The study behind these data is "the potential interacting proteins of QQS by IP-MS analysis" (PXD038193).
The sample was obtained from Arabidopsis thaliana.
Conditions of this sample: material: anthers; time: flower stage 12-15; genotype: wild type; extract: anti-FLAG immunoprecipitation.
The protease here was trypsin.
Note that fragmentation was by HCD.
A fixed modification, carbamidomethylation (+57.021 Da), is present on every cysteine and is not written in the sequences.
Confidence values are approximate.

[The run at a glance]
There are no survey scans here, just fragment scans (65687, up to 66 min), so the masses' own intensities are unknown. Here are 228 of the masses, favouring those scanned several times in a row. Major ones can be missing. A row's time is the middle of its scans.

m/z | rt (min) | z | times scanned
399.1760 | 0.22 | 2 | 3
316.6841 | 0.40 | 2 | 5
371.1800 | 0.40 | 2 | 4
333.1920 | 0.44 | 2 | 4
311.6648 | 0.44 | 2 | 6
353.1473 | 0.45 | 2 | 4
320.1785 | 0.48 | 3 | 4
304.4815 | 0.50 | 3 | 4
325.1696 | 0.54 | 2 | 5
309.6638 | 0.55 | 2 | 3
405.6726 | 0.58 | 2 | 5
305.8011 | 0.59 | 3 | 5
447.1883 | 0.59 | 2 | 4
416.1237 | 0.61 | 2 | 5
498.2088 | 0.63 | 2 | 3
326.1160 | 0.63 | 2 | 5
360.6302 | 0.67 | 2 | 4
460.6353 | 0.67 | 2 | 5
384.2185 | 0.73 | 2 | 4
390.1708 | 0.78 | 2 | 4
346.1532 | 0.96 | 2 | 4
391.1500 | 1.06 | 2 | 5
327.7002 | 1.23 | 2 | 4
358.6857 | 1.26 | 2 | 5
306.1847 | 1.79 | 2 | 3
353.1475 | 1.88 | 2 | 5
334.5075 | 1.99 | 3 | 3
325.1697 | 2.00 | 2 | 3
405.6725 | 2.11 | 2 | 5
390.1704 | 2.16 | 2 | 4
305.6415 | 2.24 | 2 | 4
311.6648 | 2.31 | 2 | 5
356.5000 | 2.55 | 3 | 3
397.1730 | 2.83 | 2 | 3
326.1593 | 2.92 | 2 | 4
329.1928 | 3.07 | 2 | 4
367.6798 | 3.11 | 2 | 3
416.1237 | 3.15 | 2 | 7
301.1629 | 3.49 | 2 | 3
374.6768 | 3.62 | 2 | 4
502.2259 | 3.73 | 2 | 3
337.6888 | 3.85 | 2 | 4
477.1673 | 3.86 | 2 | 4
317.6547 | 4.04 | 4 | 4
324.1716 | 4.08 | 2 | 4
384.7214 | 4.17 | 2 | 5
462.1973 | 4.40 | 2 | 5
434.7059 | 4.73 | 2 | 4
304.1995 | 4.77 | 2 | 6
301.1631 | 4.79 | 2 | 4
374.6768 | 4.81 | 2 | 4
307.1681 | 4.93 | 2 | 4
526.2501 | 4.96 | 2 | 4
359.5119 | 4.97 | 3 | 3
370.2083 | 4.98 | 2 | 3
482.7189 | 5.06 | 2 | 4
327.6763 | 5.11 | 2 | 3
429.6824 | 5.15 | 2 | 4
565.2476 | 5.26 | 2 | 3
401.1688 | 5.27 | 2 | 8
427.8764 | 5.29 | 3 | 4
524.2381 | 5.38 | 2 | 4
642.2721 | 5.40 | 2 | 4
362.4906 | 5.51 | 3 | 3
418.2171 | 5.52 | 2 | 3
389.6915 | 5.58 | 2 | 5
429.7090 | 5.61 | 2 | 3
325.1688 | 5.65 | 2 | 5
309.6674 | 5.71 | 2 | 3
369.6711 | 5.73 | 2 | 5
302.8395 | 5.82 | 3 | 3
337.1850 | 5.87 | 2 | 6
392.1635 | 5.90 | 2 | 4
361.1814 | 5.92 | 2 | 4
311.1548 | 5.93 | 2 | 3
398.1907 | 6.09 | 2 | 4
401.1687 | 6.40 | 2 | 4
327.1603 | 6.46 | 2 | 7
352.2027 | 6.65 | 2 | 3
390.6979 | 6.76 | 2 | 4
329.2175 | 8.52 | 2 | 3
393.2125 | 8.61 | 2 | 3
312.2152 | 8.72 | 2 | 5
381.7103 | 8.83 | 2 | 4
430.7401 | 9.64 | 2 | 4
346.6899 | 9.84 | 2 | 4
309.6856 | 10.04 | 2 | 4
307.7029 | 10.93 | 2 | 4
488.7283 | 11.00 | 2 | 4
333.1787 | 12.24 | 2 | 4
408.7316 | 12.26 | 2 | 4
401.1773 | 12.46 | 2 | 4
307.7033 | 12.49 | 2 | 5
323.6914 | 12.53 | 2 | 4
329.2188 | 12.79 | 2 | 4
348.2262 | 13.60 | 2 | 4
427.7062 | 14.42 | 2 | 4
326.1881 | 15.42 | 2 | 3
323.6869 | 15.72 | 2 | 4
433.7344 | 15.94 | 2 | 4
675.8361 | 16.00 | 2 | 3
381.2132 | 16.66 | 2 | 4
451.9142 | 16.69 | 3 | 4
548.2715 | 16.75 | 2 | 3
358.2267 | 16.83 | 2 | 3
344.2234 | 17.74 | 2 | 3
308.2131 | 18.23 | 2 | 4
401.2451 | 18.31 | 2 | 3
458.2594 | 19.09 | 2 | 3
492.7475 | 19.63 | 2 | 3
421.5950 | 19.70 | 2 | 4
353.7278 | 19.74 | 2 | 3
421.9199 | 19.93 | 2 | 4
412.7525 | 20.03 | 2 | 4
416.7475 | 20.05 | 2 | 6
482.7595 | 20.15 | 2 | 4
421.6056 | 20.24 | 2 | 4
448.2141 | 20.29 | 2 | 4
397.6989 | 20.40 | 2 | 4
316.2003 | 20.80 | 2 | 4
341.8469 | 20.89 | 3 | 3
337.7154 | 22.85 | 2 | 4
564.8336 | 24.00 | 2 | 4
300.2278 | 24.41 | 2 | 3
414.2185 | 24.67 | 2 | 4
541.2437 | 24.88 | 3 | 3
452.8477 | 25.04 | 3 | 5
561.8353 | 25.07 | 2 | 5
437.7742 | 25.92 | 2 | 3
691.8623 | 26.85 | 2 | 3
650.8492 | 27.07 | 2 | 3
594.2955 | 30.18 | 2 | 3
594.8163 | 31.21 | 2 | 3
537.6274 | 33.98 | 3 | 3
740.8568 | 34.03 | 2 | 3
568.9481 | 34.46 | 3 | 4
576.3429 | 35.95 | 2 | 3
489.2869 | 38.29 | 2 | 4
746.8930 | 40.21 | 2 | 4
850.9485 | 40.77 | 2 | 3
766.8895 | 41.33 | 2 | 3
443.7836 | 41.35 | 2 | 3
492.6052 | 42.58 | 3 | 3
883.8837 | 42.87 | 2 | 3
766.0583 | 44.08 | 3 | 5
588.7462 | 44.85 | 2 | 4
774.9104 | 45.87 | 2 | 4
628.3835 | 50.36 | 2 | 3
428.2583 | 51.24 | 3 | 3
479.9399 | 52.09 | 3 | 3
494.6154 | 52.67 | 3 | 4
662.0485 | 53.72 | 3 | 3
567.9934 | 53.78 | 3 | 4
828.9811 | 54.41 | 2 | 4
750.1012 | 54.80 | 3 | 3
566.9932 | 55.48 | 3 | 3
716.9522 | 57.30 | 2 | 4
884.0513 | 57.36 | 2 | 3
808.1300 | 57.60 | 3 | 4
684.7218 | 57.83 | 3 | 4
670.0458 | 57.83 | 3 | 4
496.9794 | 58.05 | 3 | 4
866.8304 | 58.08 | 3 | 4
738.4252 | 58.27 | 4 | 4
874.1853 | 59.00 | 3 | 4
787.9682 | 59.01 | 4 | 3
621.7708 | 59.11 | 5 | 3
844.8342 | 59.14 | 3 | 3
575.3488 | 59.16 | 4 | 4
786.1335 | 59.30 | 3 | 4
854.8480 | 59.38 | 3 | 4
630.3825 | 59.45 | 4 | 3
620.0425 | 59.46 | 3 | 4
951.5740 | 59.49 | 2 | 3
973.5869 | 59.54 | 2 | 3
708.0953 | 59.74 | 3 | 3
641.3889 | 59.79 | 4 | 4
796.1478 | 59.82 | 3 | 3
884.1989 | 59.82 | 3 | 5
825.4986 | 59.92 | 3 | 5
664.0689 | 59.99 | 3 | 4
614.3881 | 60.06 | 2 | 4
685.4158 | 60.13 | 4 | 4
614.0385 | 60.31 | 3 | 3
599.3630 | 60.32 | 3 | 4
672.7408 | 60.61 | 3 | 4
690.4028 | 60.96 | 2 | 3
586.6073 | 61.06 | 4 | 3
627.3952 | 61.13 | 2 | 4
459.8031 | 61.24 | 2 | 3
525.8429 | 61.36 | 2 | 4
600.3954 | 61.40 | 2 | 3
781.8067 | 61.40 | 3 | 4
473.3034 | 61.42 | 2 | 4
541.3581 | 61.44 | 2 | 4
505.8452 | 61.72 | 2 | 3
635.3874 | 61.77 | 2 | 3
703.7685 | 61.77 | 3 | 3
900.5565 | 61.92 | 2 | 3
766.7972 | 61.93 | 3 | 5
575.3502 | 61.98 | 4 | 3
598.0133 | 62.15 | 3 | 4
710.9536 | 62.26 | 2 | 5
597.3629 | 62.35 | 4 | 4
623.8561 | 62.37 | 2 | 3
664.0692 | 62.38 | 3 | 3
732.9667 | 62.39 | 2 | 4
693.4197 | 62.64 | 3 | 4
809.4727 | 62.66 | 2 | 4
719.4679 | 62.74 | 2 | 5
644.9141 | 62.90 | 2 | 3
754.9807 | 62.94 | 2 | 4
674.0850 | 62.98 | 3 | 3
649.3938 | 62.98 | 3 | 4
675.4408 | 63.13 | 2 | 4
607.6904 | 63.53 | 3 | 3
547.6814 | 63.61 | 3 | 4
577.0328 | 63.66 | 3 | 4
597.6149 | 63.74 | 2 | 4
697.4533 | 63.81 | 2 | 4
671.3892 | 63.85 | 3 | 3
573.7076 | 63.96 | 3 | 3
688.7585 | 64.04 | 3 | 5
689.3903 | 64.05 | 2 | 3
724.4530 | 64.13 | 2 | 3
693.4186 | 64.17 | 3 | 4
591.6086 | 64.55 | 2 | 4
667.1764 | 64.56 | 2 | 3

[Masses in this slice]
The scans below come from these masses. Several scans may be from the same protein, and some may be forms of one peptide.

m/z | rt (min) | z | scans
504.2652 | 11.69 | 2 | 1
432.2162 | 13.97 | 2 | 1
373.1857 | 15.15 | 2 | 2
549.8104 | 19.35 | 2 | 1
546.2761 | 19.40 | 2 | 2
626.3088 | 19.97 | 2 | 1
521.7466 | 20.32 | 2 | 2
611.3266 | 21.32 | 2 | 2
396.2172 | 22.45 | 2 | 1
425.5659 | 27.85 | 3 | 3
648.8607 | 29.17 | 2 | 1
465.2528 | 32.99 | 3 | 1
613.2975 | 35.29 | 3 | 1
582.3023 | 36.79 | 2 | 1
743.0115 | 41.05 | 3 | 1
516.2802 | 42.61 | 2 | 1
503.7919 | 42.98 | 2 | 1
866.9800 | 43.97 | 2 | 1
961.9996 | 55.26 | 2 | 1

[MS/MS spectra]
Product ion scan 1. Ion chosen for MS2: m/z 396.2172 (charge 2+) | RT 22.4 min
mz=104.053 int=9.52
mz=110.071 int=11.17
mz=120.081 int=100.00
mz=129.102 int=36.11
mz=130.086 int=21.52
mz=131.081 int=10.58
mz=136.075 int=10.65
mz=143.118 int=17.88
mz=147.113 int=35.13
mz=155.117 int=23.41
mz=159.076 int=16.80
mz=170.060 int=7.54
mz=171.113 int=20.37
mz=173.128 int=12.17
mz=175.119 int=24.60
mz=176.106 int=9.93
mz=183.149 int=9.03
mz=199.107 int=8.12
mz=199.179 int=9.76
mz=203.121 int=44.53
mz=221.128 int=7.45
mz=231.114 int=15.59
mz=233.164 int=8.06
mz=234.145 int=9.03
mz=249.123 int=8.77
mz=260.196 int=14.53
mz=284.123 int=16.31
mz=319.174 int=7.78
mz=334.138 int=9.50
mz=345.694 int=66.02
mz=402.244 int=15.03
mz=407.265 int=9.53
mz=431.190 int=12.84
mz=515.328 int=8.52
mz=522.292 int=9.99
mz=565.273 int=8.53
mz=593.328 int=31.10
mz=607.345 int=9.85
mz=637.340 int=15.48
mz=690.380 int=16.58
Rank 1: TPADFLK (confidence 0.99)
From: hypothetical protein (AT9943_LOCUS9362, A0A7G2EK80) (or a close relative)
Assigned peaks: 120.081 F immonium, 129.102 y1-H2O, 130.086 y1-NH3, 147.113 y1, 171.113 a2, 199.107 b2, 260.196 y2, 284.123 internal PAD, 334.138 internal ADF, 345.694 y6^2+, 407.265 y3, 431.190 internal PADF, 522.292 y4, 593.328 y5, 690.380 y6

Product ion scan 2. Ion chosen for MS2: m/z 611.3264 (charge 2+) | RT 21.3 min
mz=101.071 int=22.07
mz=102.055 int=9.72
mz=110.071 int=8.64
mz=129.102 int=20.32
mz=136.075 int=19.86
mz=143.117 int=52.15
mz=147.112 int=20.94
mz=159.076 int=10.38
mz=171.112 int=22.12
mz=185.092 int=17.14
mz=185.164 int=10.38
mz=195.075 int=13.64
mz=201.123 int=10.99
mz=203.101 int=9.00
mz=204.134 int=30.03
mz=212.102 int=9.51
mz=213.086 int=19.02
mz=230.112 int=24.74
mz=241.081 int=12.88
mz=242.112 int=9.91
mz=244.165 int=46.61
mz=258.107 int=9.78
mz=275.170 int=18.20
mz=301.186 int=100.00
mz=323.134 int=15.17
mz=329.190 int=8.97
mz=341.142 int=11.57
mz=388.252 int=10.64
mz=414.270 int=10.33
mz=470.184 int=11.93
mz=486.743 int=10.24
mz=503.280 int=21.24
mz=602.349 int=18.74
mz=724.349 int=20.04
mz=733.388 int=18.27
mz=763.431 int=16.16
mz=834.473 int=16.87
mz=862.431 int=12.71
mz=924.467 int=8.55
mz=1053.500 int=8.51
Rank 1: GTTQASVYLPGK (confidence 0.99)
From: Probable glucan 1,3-alpha-glucosidase (PSL5, Q9FN05)
Assigned peaks: 101.071 Q immonium, 129.102 y1-H2O, 136.075 Y immonium, 147.112 y1, 159.076 b2, 204.134 y2, 242.112 b3-H2O, 301.186 y3, 414.270 y4, 763.431 y7, 834.473 y8
Likely also present: ETQEMVDLAGK [z=2] - 275.170 y3, 388.252 y4, 503.280 y5, 602.349 y6, 733.388 y7, 862.431 y8

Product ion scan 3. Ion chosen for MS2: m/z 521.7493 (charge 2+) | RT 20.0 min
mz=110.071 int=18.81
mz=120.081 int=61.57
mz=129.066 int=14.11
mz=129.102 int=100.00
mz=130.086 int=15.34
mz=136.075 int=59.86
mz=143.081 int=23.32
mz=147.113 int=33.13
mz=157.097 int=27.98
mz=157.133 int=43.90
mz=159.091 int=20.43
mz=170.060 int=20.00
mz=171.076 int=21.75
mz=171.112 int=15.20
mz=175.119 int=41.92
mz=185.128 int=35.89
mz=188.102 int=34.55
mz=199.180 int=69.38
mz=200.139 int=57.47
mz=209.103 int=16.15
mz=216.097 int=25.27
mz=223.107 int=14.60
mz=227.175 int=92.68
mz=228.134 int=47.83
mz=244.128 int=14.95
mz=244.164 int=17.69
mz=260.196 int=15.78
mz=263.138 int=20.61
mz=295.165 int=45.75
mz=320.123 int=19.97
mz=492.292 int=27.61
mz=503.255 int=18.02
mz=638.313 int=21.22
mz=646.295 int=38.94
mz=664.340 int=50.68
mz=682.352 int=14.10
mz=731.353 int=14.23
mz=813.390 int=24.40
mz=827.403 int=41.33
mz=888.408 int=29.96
Rank 1: NTYGDAFVR (confidence 0.98)
From: hypothetical protein (AT9943_LOCUS9362, A0A7G2EK80)
Assigned peaks: 120.081 F immonium, 136.075 Y immonium, 175.119 y1, 188.102 a2, 216.097 b2, 492.292 y4, 664.340 y6, 827.403 y7

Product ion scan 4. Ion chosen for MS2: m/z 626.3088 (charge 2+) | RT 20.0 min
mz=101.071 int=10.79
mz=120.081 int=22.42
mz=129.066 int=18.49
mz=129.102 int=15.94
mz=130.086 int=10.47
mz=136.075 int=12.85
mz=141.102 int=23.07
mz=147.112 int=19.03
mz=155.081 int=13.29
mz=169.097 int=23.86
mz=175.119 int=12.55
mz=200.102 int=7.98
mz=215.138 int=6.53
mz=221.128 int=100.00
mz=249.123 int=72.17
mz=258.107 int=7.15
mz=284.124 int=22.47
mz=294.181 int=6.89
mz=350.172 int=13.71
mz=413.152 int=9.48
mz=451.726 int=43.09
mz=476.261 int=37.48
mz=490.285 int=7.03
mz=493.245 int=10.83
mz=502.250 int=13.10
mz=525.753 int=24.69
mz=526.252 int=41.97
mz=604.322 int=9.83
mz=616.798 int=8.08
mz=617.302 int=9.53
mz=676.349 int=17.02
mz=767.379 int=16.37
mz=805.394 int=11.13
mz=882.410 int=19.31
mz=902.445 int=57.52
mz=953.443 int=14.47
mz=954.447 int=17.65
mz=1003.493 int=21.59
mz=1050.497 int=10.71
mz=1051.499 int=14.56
Rank 1: TFTPEGETLEK (confidence 0.99)
From: Beta-amylase 3, chloroplastic (BAM3, O23553)
Assigned peaks: 120.081 F immonium, 129.102 y1-H2O, 130.086 y1-NH3, 147.112 y1, 215.138 internal TL, 221.128 a2, 249.123 b2, 284.124 internal PEG, 350.172 b3, 451.726 y8^2+, 490.285 y4, 493.245 y9-H2O^2+, 502.250 y9^2+, 617.302 precursor-H2O^2+, 676.349 y6, 805.394 y7, 902.445 y8, 1003.493 y9
Likely also present: AGAPADYQPGFR [z=2] - 129.066 b2, 175.119 y1, 200.102 b3, 476.261 y4, 604.322 y5, 767.379 y6, 882.410 y7, 953.443 y8, 1050.497 y9

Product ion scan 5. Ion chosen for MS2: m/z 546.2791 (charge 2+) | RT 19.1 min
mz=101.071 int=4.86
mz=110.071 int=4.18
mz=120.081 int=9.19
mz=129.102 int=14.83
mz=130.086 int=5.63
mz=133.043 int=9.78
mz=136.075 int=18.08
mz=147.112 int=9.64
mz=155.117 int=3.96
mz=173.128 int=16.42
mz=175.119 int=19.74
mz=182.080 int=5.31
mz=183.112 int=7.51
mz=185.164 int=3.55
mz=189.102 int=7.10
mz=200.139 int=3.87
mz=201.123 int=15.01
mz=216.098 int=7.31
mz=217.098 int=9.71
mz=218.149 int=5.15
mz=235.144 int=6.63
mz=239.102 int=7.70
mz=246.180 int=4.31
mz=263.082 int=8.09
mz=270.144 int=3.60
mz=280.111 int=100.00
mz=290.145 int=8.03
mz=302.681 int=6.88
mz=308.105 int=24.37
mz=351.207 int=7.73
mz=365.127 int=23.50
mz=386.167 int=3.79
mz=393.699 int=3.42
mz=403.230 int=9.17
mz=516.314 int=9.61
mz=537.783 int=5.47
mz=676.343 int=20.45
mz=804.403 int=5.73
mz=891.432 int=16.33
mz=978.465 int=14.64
Rank 1: LSSQCLIDR (confidence 0.99)
From: Probable glucan 1,3-alpha-glucosidase (PSL5, Q9FN05)
Assigned peaks: 101.071 Q immonium, 133.043 C(cam) immonium, 173.128 a2, 175.119 y1, 183.112 b2-H2O, 201.123 b2, 270.144 b3-H2O, 290.145 y2, 393.699 y6-H2O^2+, 403.230 y3, 516.314 y4, 676.343 y5, 804.403 y6, 891.432 y7, 978.465 y8

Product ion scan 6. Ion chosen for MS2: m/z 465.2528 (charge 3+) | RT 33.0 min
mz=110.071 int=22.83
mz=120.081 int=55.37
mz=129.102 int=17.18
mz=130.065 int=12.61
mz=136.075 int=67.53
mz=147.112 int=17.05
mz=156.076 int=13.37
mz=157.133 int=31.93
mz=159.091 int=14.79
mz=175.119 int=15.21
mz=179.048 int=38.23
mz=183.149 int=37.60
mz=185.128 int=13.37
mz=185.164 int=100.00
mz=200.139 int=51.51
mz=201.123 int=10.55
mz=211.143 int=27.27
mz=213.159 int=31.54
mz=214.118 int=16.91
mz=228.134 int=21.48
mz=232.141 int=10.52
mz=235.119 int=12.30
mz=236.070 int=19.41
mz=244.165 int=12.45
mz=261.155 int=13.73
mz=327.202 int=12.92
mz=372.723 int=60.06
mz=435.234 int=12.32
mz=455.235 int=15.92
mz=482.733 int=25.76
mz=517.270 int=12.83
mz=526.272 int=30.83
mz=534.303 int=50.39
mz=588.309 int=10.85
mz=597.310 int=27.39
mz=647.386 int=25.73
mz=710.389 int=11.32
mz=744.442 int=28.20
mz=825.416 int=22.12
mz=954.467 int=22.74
Rank 1: IVNLEDLAAGHNK (confidence 0.99)
From: Signal recognition particle subunit SRP54 3 (SRP-54C, P49967) (or a close relative)
Assigned peaks: 110.071 H immonium, 129.102 y1-H2O, 147.112 y1, 185.164 a2, 213.159 b2, 261.155 y2, 327.202 b3, 455.235 y4, 526.272 y5, 597.310 y6, 710.389 y7, 825.416 y8, 954.467 y9

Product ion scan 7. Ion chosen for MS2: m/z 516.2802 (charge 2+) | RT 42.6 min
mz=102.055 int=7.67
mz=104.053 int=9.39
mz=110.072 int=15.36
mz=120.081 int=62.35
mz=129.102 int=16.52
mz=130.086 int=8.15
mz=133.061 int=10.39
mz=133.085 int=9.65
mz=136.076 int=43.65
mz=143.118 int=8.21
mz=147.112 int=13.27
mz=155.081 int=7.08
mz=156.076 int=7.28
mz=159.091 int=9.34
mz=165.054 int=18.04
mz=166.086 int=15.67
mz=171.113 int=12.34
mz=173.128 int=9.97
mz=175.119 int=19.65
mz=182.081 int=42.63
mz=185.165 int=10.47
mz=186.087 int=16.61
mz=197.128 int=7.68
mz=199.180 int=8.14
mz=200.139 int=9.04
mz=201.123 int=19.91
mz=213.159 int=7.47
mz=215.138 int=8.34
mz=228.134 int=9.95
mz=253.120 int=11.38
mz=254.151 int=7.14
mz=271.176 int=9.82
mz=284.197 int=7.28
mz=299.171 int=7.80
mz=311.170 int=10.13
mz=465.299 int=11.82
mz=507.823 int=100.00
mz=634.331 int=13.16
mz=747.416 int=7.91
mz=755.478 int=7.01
Rank 1: GGALGPVNIAY (confidence 0.80)
From: Photosystem I P700 chlorophyll a apoprotein A2 (psaB, P56767), if the peptide is right
Assigned peaks: 136.076 Y immonium, 182.081 y1, 186.087 b3, 253.120 y2, 271.176 a4, 299.171 b4

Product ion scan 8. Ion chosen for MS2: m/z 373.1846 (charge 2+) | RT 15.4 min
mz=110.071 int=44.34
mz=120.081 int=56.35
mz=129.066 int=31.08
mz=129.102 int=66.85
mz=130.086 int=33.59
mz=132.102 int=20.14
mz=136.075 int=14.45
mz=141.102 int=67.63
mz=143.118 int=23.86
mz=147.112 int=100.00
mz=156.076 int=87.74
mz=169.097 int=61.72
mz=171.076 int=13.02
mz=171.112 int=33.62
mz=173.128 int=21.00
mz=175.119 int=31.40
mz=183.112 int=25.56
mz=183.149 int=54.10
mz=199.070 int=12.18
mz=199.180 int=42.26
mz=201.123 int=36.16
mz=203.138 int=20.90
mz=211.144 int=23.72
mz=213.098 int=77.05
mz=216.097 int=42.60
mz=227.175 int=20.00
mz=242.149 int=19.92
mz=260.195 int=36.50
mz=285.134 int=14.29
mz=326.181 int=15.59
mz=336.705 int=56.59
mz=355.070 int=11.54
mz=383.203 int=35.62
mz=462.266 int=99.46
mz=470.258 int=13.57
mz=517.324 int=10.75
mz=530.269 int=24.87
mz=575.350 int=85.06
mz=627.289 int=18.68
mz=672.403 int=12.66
Rank 1: TNFGIGH (confidence 0.99)
From: Photosystem I P700 chlorophyll a apoprotein A2 (psaB, P56767)
Assigned peaks: 110.071 H immonium, 120.081 F immonium, 156.076 y1, 199.070 b2-NH3, 213.098 y2, 216.097 b2, 326.181 y3, 383.203 y4, 530.269 y5, 627.289 y6-NH3

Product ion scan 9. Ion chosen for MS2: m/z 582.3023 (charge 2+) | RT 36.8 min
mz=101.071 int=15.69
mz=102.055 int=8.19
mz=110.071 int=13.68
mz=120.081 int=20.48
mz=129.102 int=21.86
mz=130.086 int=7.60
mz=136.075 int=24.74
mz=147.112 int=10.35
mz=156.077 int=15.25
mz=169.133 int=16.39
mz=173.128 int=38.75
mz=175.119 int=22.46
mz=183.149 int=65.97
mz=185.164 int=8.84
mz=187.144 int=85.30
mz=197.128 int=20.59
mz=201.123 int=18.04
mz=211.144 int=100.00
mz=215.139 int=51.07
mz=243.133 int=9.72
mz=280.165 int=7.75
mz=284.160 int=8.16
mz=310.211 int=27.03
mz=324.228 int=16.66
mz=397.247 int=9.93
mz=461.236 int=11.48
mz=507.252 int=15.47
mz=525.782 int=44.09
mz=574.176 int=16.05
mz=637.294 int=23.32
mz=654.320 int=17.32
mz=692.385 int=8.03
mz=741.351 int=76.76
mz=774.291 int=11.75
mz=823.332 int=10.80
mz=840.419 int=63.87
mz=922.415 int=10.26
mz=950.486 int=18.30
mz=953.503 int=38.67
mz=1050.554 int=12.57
Rank 1: ELPSIFDGSAK (confidence 0.60)
From: Methionyl-tRNA formyltransferase, mitochondrial (AT9943_LOCUS4780, A0A7G2E588), if the peptide is right
Assigned peaks: 102.055 a1, 120.081 F immonium, 129.102 y1-H2O, 130.086 y1-NH3, 147.112 y1, 201.123 y2-NH3, 215.139 a2, 243.133 b2, 461.236 y9^2+

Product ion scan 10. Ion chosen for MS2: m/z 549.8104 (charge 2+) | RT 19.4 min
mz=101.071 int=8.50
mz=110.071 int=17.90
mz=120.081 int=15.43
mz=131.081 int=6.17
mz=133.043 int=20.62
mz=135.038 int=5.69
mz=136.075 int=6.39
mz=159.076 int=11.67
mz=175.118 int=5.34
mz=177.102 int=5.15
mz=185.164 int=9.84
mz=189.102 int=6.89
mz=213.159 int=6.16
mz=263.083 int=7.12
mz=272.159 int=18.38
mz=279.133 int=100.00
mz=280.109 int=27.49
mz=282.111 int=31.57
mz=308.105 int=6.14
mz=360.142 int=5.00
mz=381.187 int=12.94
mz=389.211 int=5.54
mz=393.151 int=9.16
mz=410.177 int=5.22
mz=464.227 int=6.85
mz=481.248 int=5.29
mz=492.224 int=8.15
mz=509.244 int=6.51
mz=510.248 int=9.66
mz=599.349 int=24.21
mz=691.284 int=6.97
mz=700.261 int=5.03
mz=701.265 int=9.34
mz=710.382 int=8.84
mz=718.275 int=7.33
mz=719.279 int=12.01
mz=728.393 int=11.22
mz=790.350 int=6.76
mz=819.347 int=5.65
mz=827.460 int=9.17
Rank 1: SALVEPLNQK (confidence 0.99)
From: Probable glucan 1,3-alpha-glucosidase (PSL5, Q9FN05)
Assigned peaks: 101.071 Q immonium, 131.081 a2, 159.076 b2, 272.159 b3, 389.211 y3, 599.349 y5, 710.382 y6-H2O, 728.393 y6, 827.460 y7

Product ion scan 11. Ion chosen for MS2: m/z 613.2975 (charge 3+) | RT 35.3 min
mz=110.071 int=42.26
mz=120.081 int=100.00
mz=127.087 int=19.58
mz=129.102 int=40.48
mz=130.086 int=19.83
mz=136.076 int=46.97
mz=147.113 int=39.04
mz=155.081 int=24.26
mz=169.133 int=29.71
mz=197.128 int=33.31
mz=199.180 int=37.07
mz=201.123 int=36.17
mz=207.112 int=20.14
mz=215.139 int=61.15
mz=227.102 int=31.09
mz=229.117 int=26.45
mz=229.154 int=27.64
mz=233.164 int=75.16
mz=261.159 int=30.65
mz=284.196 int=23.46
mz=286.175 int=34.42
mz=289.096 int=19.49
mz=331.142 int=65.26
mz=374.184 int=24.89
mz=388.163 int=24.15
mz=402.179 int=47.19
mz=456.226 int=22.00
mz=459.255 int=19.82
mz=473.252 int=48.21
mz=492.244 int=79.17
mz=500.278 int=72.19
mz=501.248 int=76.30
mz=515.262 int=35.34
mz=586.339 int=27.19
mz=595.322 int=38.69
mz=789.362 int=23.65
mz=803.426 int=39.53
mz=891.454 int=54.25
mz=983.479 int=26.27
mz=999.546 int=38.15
Rank 1: IFEYDAAHPEGSGIGFK (confidence 0.60)
From: Trifunctional UDP-glucose 4,6-dehydratase/UDP-4-keto-6-deoxy-D-glucose 3,5-epimerase/UDP-4-keto-L-rhamnose-reductase RHM3 (RHM3, Q9LH76), if the peptide is right
Assigned peaks: 110.071 H immonium, 120.081 F immonium, 129.102 y1-H2O, 130.086 y1-NH3, 136.076 Y immonium, 147.113 y1, 233.164 a2, 261.159 b2, 789.362 y15^2+, 891.454 y9

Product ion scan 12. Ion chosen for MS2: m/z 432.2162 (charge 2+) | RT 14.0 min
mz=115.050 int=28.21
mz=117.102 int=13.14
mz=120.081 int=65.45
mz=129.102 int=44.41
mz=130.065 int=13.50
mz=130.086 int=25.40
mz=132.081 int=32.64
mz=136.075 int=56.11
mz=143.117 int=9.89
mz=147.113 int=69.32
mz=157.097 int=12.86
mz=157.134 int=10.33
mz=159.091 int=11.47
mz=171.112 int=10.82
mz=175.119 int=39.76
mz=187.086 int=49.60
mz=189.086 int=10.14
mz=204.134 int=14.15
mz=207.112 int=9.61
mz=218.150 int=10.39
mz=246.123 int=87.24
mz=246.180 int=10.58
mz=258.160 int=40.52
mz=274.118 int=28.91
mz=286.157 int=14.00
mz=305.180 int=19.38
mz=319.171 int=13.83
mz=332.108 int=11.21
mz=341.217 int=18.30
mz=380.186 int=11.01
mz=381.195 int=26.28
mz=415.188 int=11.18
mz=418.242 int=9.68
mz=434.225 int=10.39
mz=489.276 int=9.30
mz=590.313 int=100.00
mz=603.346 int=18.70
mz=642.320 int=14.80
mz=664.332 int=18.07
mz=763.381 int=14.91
Rank 1: SWGVESAK (confidence 0.99)
From: Rhodanese-like domain-containing protein 4, chloroplastic (STR4, Q9M158)
Assigned peaks: 129.102 y1-H2O, 130.086 y1-NH3, 147.113 y1, 159.091 W immonium, 218.150 y2, 246.123 a2, 274.118 b2, 305.180 y3, 380.186 y7-NH3^2+, 434.225 y4, 590.313 y6

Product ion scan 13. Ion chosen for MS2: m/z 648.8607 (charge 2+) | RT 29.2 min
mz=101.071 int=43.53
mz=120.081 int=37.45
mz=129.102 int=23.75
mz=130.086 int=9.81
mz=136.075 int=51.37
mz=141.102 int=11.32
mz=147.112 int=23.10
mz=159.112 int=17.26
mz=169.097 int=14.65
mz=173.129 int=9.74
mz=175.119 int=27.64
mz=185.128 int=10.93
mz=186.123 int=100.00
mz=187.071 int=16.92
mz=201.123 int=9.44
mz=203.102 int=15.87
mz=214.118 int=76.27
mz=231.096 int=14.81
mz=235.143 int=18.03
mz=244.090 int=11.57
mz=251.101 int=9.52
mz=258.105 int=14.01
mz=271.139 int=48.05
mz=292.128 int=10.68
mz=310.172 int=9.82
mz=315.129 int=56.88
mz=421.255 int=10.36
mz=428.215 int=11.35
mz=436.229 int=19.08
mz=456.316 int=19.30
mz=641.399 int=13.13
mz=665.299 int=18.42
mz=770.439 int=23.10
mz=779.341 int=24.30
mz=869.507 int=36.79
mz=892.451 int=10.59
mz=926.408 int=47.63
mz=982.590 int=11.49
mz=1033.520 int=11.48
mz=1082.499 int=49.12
Rank 1: ADQIVEANPLVK (confidence 0.99)
From: Glycylpeptide N-tetradecanoyltransferase 1 (NMT1, Q9LTR9)
Assigned peaks: 101.071 Q immonium, 129.102 y1-H2O, 130.086 y1-NH3, 147.112 y1, 187.071 b2, 315.129 b3, 428.215 b4, 456.316 y4, 641.399 y6, 770.439 y7, 869.507 y8, 982.590 y9, 1033.520 b10-H2O

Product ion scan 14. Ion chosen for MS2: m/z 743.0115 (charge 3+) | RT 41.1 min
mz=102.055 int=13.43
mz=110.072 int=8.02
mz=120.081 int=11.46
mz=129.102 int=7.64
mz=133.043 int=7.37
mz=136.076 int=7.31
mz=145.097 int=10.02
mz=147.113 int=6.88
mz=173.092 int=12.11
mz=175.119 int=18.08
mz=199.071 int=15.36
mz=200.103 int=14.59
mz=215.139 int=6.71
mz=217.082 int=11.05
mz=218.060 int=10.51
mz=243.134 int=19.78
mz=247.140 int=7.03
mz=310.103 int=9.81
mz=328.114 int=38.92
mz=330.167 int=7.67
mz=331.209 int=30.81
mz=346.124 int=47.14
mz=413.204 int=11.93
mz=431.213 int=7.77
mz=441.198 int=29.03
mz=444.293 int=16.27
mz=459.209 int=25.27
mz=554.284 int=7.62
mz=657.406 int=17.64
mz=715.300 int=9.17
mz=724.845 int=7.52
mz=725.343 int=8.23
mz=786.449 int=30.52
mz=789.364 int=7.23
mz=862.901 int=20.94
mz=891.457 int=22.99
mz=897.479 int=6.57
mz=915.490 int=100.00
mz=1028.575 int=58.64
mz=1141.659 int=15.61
Rank 1: ATGCIFEYDAAHPEGSGIGFK (confidence 0.90)
From: Trifunctional UDP-glucose 4,6-dehydratase/UDP-4-keto-6-deoxy-D-glucose 3,5-epimerase/UDP-4-keto-L-rhamnose-reductase RHM3 (RHM3, Q9LH76)
Assigned peaks: 102.055 E immonium, 110.072 H immonium, 120.081 F immonium, 129.102 y1-H2O, 133.043 C(cam) immonium, 136.076 Y immonium, 145.097 a2, 147.113 y1, 173.092 b2, 724.845 y14^2+, 725.343 y14^2+ isotope, 789.364 y15^2+, 862.901 y16^2+, 891.457 y9

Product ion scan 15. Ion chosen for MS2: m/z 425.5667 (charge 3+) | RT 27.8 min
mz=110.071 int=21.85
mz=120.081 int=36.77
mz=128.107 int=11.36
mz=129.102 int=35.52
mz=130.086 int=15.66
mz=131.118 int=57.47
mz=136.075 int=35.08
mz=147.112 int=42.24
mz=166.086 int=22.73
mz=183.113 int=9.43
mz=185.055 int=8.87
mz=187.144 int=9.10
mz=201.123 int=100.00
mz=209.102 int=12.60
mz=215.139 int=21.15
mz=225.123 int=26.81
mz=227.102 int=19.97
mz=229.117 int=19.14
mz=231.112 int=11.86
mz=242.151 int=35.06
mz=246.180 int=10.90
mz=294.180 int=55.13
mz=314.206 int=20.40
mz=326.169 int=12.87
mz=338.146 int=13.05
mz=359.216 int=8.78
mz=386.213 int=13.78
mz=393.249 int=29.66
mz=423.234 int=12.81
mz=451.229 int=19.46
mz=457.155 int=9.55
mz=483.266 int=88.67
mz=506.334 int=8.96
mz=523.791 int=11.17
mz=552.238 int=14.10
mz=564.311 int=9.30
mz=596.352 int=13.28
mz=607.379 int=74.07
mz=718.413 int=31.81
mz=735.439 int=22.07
Rank 1: DLLEAHIPPGGR (confidence 0.90)
From: Photosystem I P700 chlorophyll a apoprotein A2 (psaB, P56767)
Assigned peaks: 110.071 H immonium, 201.123 a2, 229.117 b2, 314.206 a3, 338.146 internal EAH, 386.213 y4, 451.229 internal LEAH, 483.266 y5, 523.791 y10^2+, 596.352 y6

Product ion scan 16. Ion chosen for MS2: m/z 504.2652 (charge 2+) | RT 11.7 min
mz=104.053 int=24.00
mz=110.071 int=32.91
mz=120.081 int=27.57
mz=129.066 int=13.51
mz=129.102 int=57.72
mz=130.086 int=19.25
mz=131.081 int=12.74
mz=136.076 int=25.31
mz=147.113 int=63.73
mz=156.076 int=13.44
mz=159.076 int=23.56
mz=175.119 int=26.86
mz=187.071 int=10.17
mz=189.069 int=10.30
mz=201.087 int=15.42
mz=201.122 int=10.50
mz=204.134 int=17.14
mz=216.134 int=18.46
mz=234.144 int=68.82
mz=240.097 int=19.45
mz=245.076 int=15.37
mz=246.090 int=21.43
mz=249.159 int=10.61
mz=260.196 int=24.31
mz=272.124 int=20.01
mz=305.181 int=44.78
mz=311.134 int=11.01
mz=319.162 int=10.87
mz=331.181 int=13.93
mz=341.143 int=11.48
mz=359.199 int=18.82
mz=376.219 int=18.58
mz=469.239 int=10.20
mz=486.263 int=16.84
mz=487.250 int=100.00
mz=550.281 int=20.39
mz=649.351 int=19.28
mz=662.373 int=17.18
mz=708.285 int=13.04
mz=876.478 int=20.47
Rank 1: MGGLVASSGTK (confidence 0.99)
From: Probable glucan 1,3-alpha-glucosidase (PSL5, Q9FN05)
Assigned peaks: 104.053 M immonium, 129.102 y1-H2O, 130.086 y1-NH3, 147.113 y1, 189.069 b2, 246.090 b3, 305.181 y3, 550.281 y6, 649.351 y7, 876.478 y10

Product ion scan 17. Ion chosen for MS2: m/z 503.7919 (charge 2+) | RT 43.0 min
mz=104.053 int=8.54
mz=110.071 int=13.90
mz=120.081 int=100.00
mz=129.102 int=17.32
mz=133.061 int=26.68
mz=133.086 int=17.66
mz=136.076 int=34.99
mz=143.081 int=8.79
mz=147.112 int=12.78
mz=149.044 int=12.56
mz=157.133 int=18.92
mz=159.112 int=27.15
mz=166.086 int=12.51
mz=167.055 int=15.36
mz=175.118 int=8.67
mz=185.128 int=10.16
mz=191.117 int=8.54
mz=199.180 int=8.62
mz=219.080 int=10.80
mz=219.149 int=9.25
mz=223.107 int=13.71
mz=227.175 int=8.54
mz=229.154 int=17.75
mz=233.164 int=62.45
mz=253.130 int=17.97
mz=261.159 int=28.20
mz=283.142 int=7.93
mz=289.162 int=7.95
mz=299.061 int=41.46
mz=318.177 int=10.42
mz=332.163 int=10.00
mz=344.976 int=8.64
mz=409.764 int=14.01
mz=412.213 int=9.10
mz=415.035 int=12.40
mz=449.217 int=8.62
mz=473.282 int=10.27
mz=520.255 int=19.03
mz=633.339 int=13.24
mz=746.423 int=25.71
Rank 1: FILLAMNGK (confidence 0.99)
From: Trifunctional UDP-glucose 4,6-dehydratase/UDP-4-keto-6-deoxy-D-glucose 3,5-epimerase/UDP-4-keto-L-rhamnose-reductase RHM3 (RHM3, Q9LH76)
Assigned peaks: 104.053 M immonium, 120.081 F immonium, 129.102 y1-H2O, 147.112 y1, 233.164 a2, 261.159 b2, 318.177 y3, 449.217 y4, 520.255 y5, 633.339 y6, 746.423 y7

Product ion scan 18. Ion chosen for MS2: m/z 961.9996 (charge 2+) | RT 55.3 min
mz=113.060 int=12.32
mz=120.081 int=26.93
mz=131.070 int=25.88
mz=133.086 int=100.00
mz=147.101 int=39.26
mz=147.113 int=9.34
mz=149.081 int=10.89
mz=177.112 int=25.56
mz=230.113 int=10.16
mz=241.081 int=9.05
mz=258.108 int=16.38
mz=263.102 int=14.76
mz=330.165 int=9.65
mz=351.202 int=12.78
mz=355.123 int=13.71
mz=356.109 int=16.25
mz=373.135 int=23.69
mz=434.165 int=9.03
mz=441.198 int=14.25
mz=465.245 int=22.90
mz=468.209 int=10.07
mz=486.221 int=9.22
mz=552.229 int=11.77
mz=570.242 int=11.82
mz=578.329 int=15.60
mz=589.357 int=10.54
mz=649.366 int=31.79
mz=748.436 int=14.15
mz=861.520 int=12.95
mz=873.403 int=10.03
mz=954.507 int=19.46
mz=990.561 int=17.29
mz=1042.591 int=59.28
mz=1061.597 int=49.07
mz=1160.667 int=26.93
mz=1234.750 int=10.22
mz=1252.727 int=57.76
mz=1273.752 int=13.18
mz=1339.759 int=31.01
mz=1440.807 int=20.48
Rank 1: FDGNSELVAELVALNGFK (confidence 0.99)
From: Rhodanese-like domain-containing protein 4, chloroplastic (STR4, Q9M158)
Assigned peaks: 120.081 F immonium, 147.113 y1, 263.102 b2, 330.165 internal SEL, 351.202 y3, 434.165 b4, 465.245 y4, 578.329 y5, 649.366 y6, 748.436 y7, 861.520 y8, 990.561 y9, 1061.597 y10, 1160.667 y11, 1273.752 y12

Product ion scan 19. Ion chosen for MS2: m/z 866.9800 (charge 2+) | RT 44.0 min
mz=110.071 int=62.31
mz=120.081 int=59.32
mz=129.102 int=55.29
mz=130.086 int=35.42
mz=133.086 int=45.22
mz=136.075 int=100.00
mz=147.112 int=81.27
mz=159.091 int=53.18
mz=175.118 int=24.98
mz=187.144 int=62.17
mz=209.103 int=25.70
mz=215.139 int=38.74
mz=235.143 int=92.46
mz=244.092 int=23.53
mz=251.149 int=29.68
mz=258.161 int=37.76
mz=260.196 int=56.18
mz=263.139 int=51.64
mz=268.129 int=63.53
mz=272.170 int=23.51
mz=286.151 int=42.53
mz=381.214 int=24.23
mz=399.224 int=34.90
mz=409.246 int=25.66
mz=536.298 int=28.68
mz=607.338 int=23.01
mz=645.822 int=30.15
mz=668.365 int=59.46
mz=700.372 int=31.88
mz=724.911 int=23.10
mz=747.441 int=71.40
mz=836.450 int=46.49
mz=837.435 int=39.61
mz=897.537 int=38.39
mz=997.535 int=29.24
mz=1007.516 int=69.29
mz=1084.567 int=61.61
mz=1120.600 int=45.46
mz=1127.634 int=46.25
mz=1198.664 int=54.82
Rank 1: TLPSTILGNPNYTTLK (confidence 0.90)
From: Glycylpeptide N-tetradecanoyltransferase 1 (NMT1, Q9LTR9)
Assigned peaks: 129.102 y1-H2O, 130.086 y1-NH3, 136.075 Y immonium, 147.112 y1, 187.144 a2, 215.139 b2, 260.196 y2, 381.214 b4-H2O, 399.224 b4, 836.450 y7, 1007.516 y9, 1120.600 y10

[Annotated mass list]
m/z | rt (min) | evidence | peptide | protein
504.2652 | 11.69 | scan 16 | MGGLVASSGTK | PSL5
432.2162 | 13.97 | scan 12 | SWGVESAK | STR4
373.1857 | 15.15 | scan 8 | TNFGIGH | psaB
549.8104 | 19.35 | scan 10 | SALVEPLNQK | PSL5
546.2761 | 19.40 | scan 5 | LSSQCLIDR | PSL5
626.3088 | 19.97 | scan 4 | TFTPEGETLEK | BAM3
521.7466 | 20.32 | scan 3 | NTYGDAFVR | hypothetical protein (A0A7G2EK80)
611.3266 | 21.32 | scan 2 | GTTQASVYLPGK | PSL5
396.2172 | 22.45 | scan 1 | TPADFLK | hypothetical protein (A0A7G2EK80) (or a close relative)
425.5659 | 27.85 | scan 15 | DLLEAHIPPGGR | psaB
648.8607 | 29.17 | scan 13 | ADQIVEANPLVK | NMT1
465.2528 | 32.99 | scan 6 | IVNLEDLAAGHNK | SRP-54C (or a close relative)
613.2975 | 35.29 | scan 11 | IFEYDAAHPEGSGIGFK (uncertain) | RHM3, if the peptide is right
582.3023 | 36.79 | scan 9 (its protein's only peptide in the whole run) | ELPSIFDGSAK (uncertain) | Methionyl-tRNA formyltransferase, mitochondrial (A0A7G2E588), if the peptide is right (rests on one peptide)
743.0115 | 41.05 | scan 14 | ATGCIFEYDAAHPEGSGIGFK | RHM3
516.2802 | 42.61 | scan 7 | GGALGPVNIAY (uncertain) | psaB, if the peptide is right
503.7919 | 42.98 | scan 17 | FILLAMNGK | RHM3
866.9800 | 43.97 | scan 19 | TLPSTILGNPNYTTLK | NMT1
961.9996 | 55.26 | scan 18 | FDGNSELVAELVALNGFK | STR4

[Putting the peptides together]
- Scans 1 and 3: 2 peptides of hypothetical protein (AT9943_LOCUS9362, A0A7G2EK80). These scans cover residues 14-20 and 50-58 of its 303 residues. 1 of the peptides could also come from a close relative.
- Scans 2, 5, 10 and 16: 4 peptides of Probable glucan 1,3-alpha-glucosidase (PSL5, Q9FN05). These scans cover residues 731-742, 852-860, 872-881 and 891-901 of its 921 residues.
- Scans 8 and 15: 2 peptides of Photosystem I P700 chlorophyll a apoprotein A2 (psaB, P56767). These scans cover residues 293-299 and 303-314 of its 734 residues. Scan 7 may belong here too.
- Scans 12 and 18: 2 peptides of Rhodanese-like domain-containing protein 4, chloroplastic (STR4, Q9M158). These scans cover residues 129-136 and 209-226 of its 466 residues.
- Scans 13 and 19: 2 peptides of Glycylpeptide N-tetradecanoyltransferase 1 (NMT1, Q9LTR9). These scans cover residues 15-26 and 339-354 of its 434 residues.
- Scans 14 and 17: 2 peptides of Trifunctional UDP-glucose 4,6-dehydratase/UDP-4-keto-6-deoxy-D-glucose 3,5-epimerase/UDP-4-keto-L-rhamnose-reductase RHM3 (RHM3, Q9LH76). These scans cover residues 203-211 and 479-499 of its 664 residues. Scan 11 may belong here too.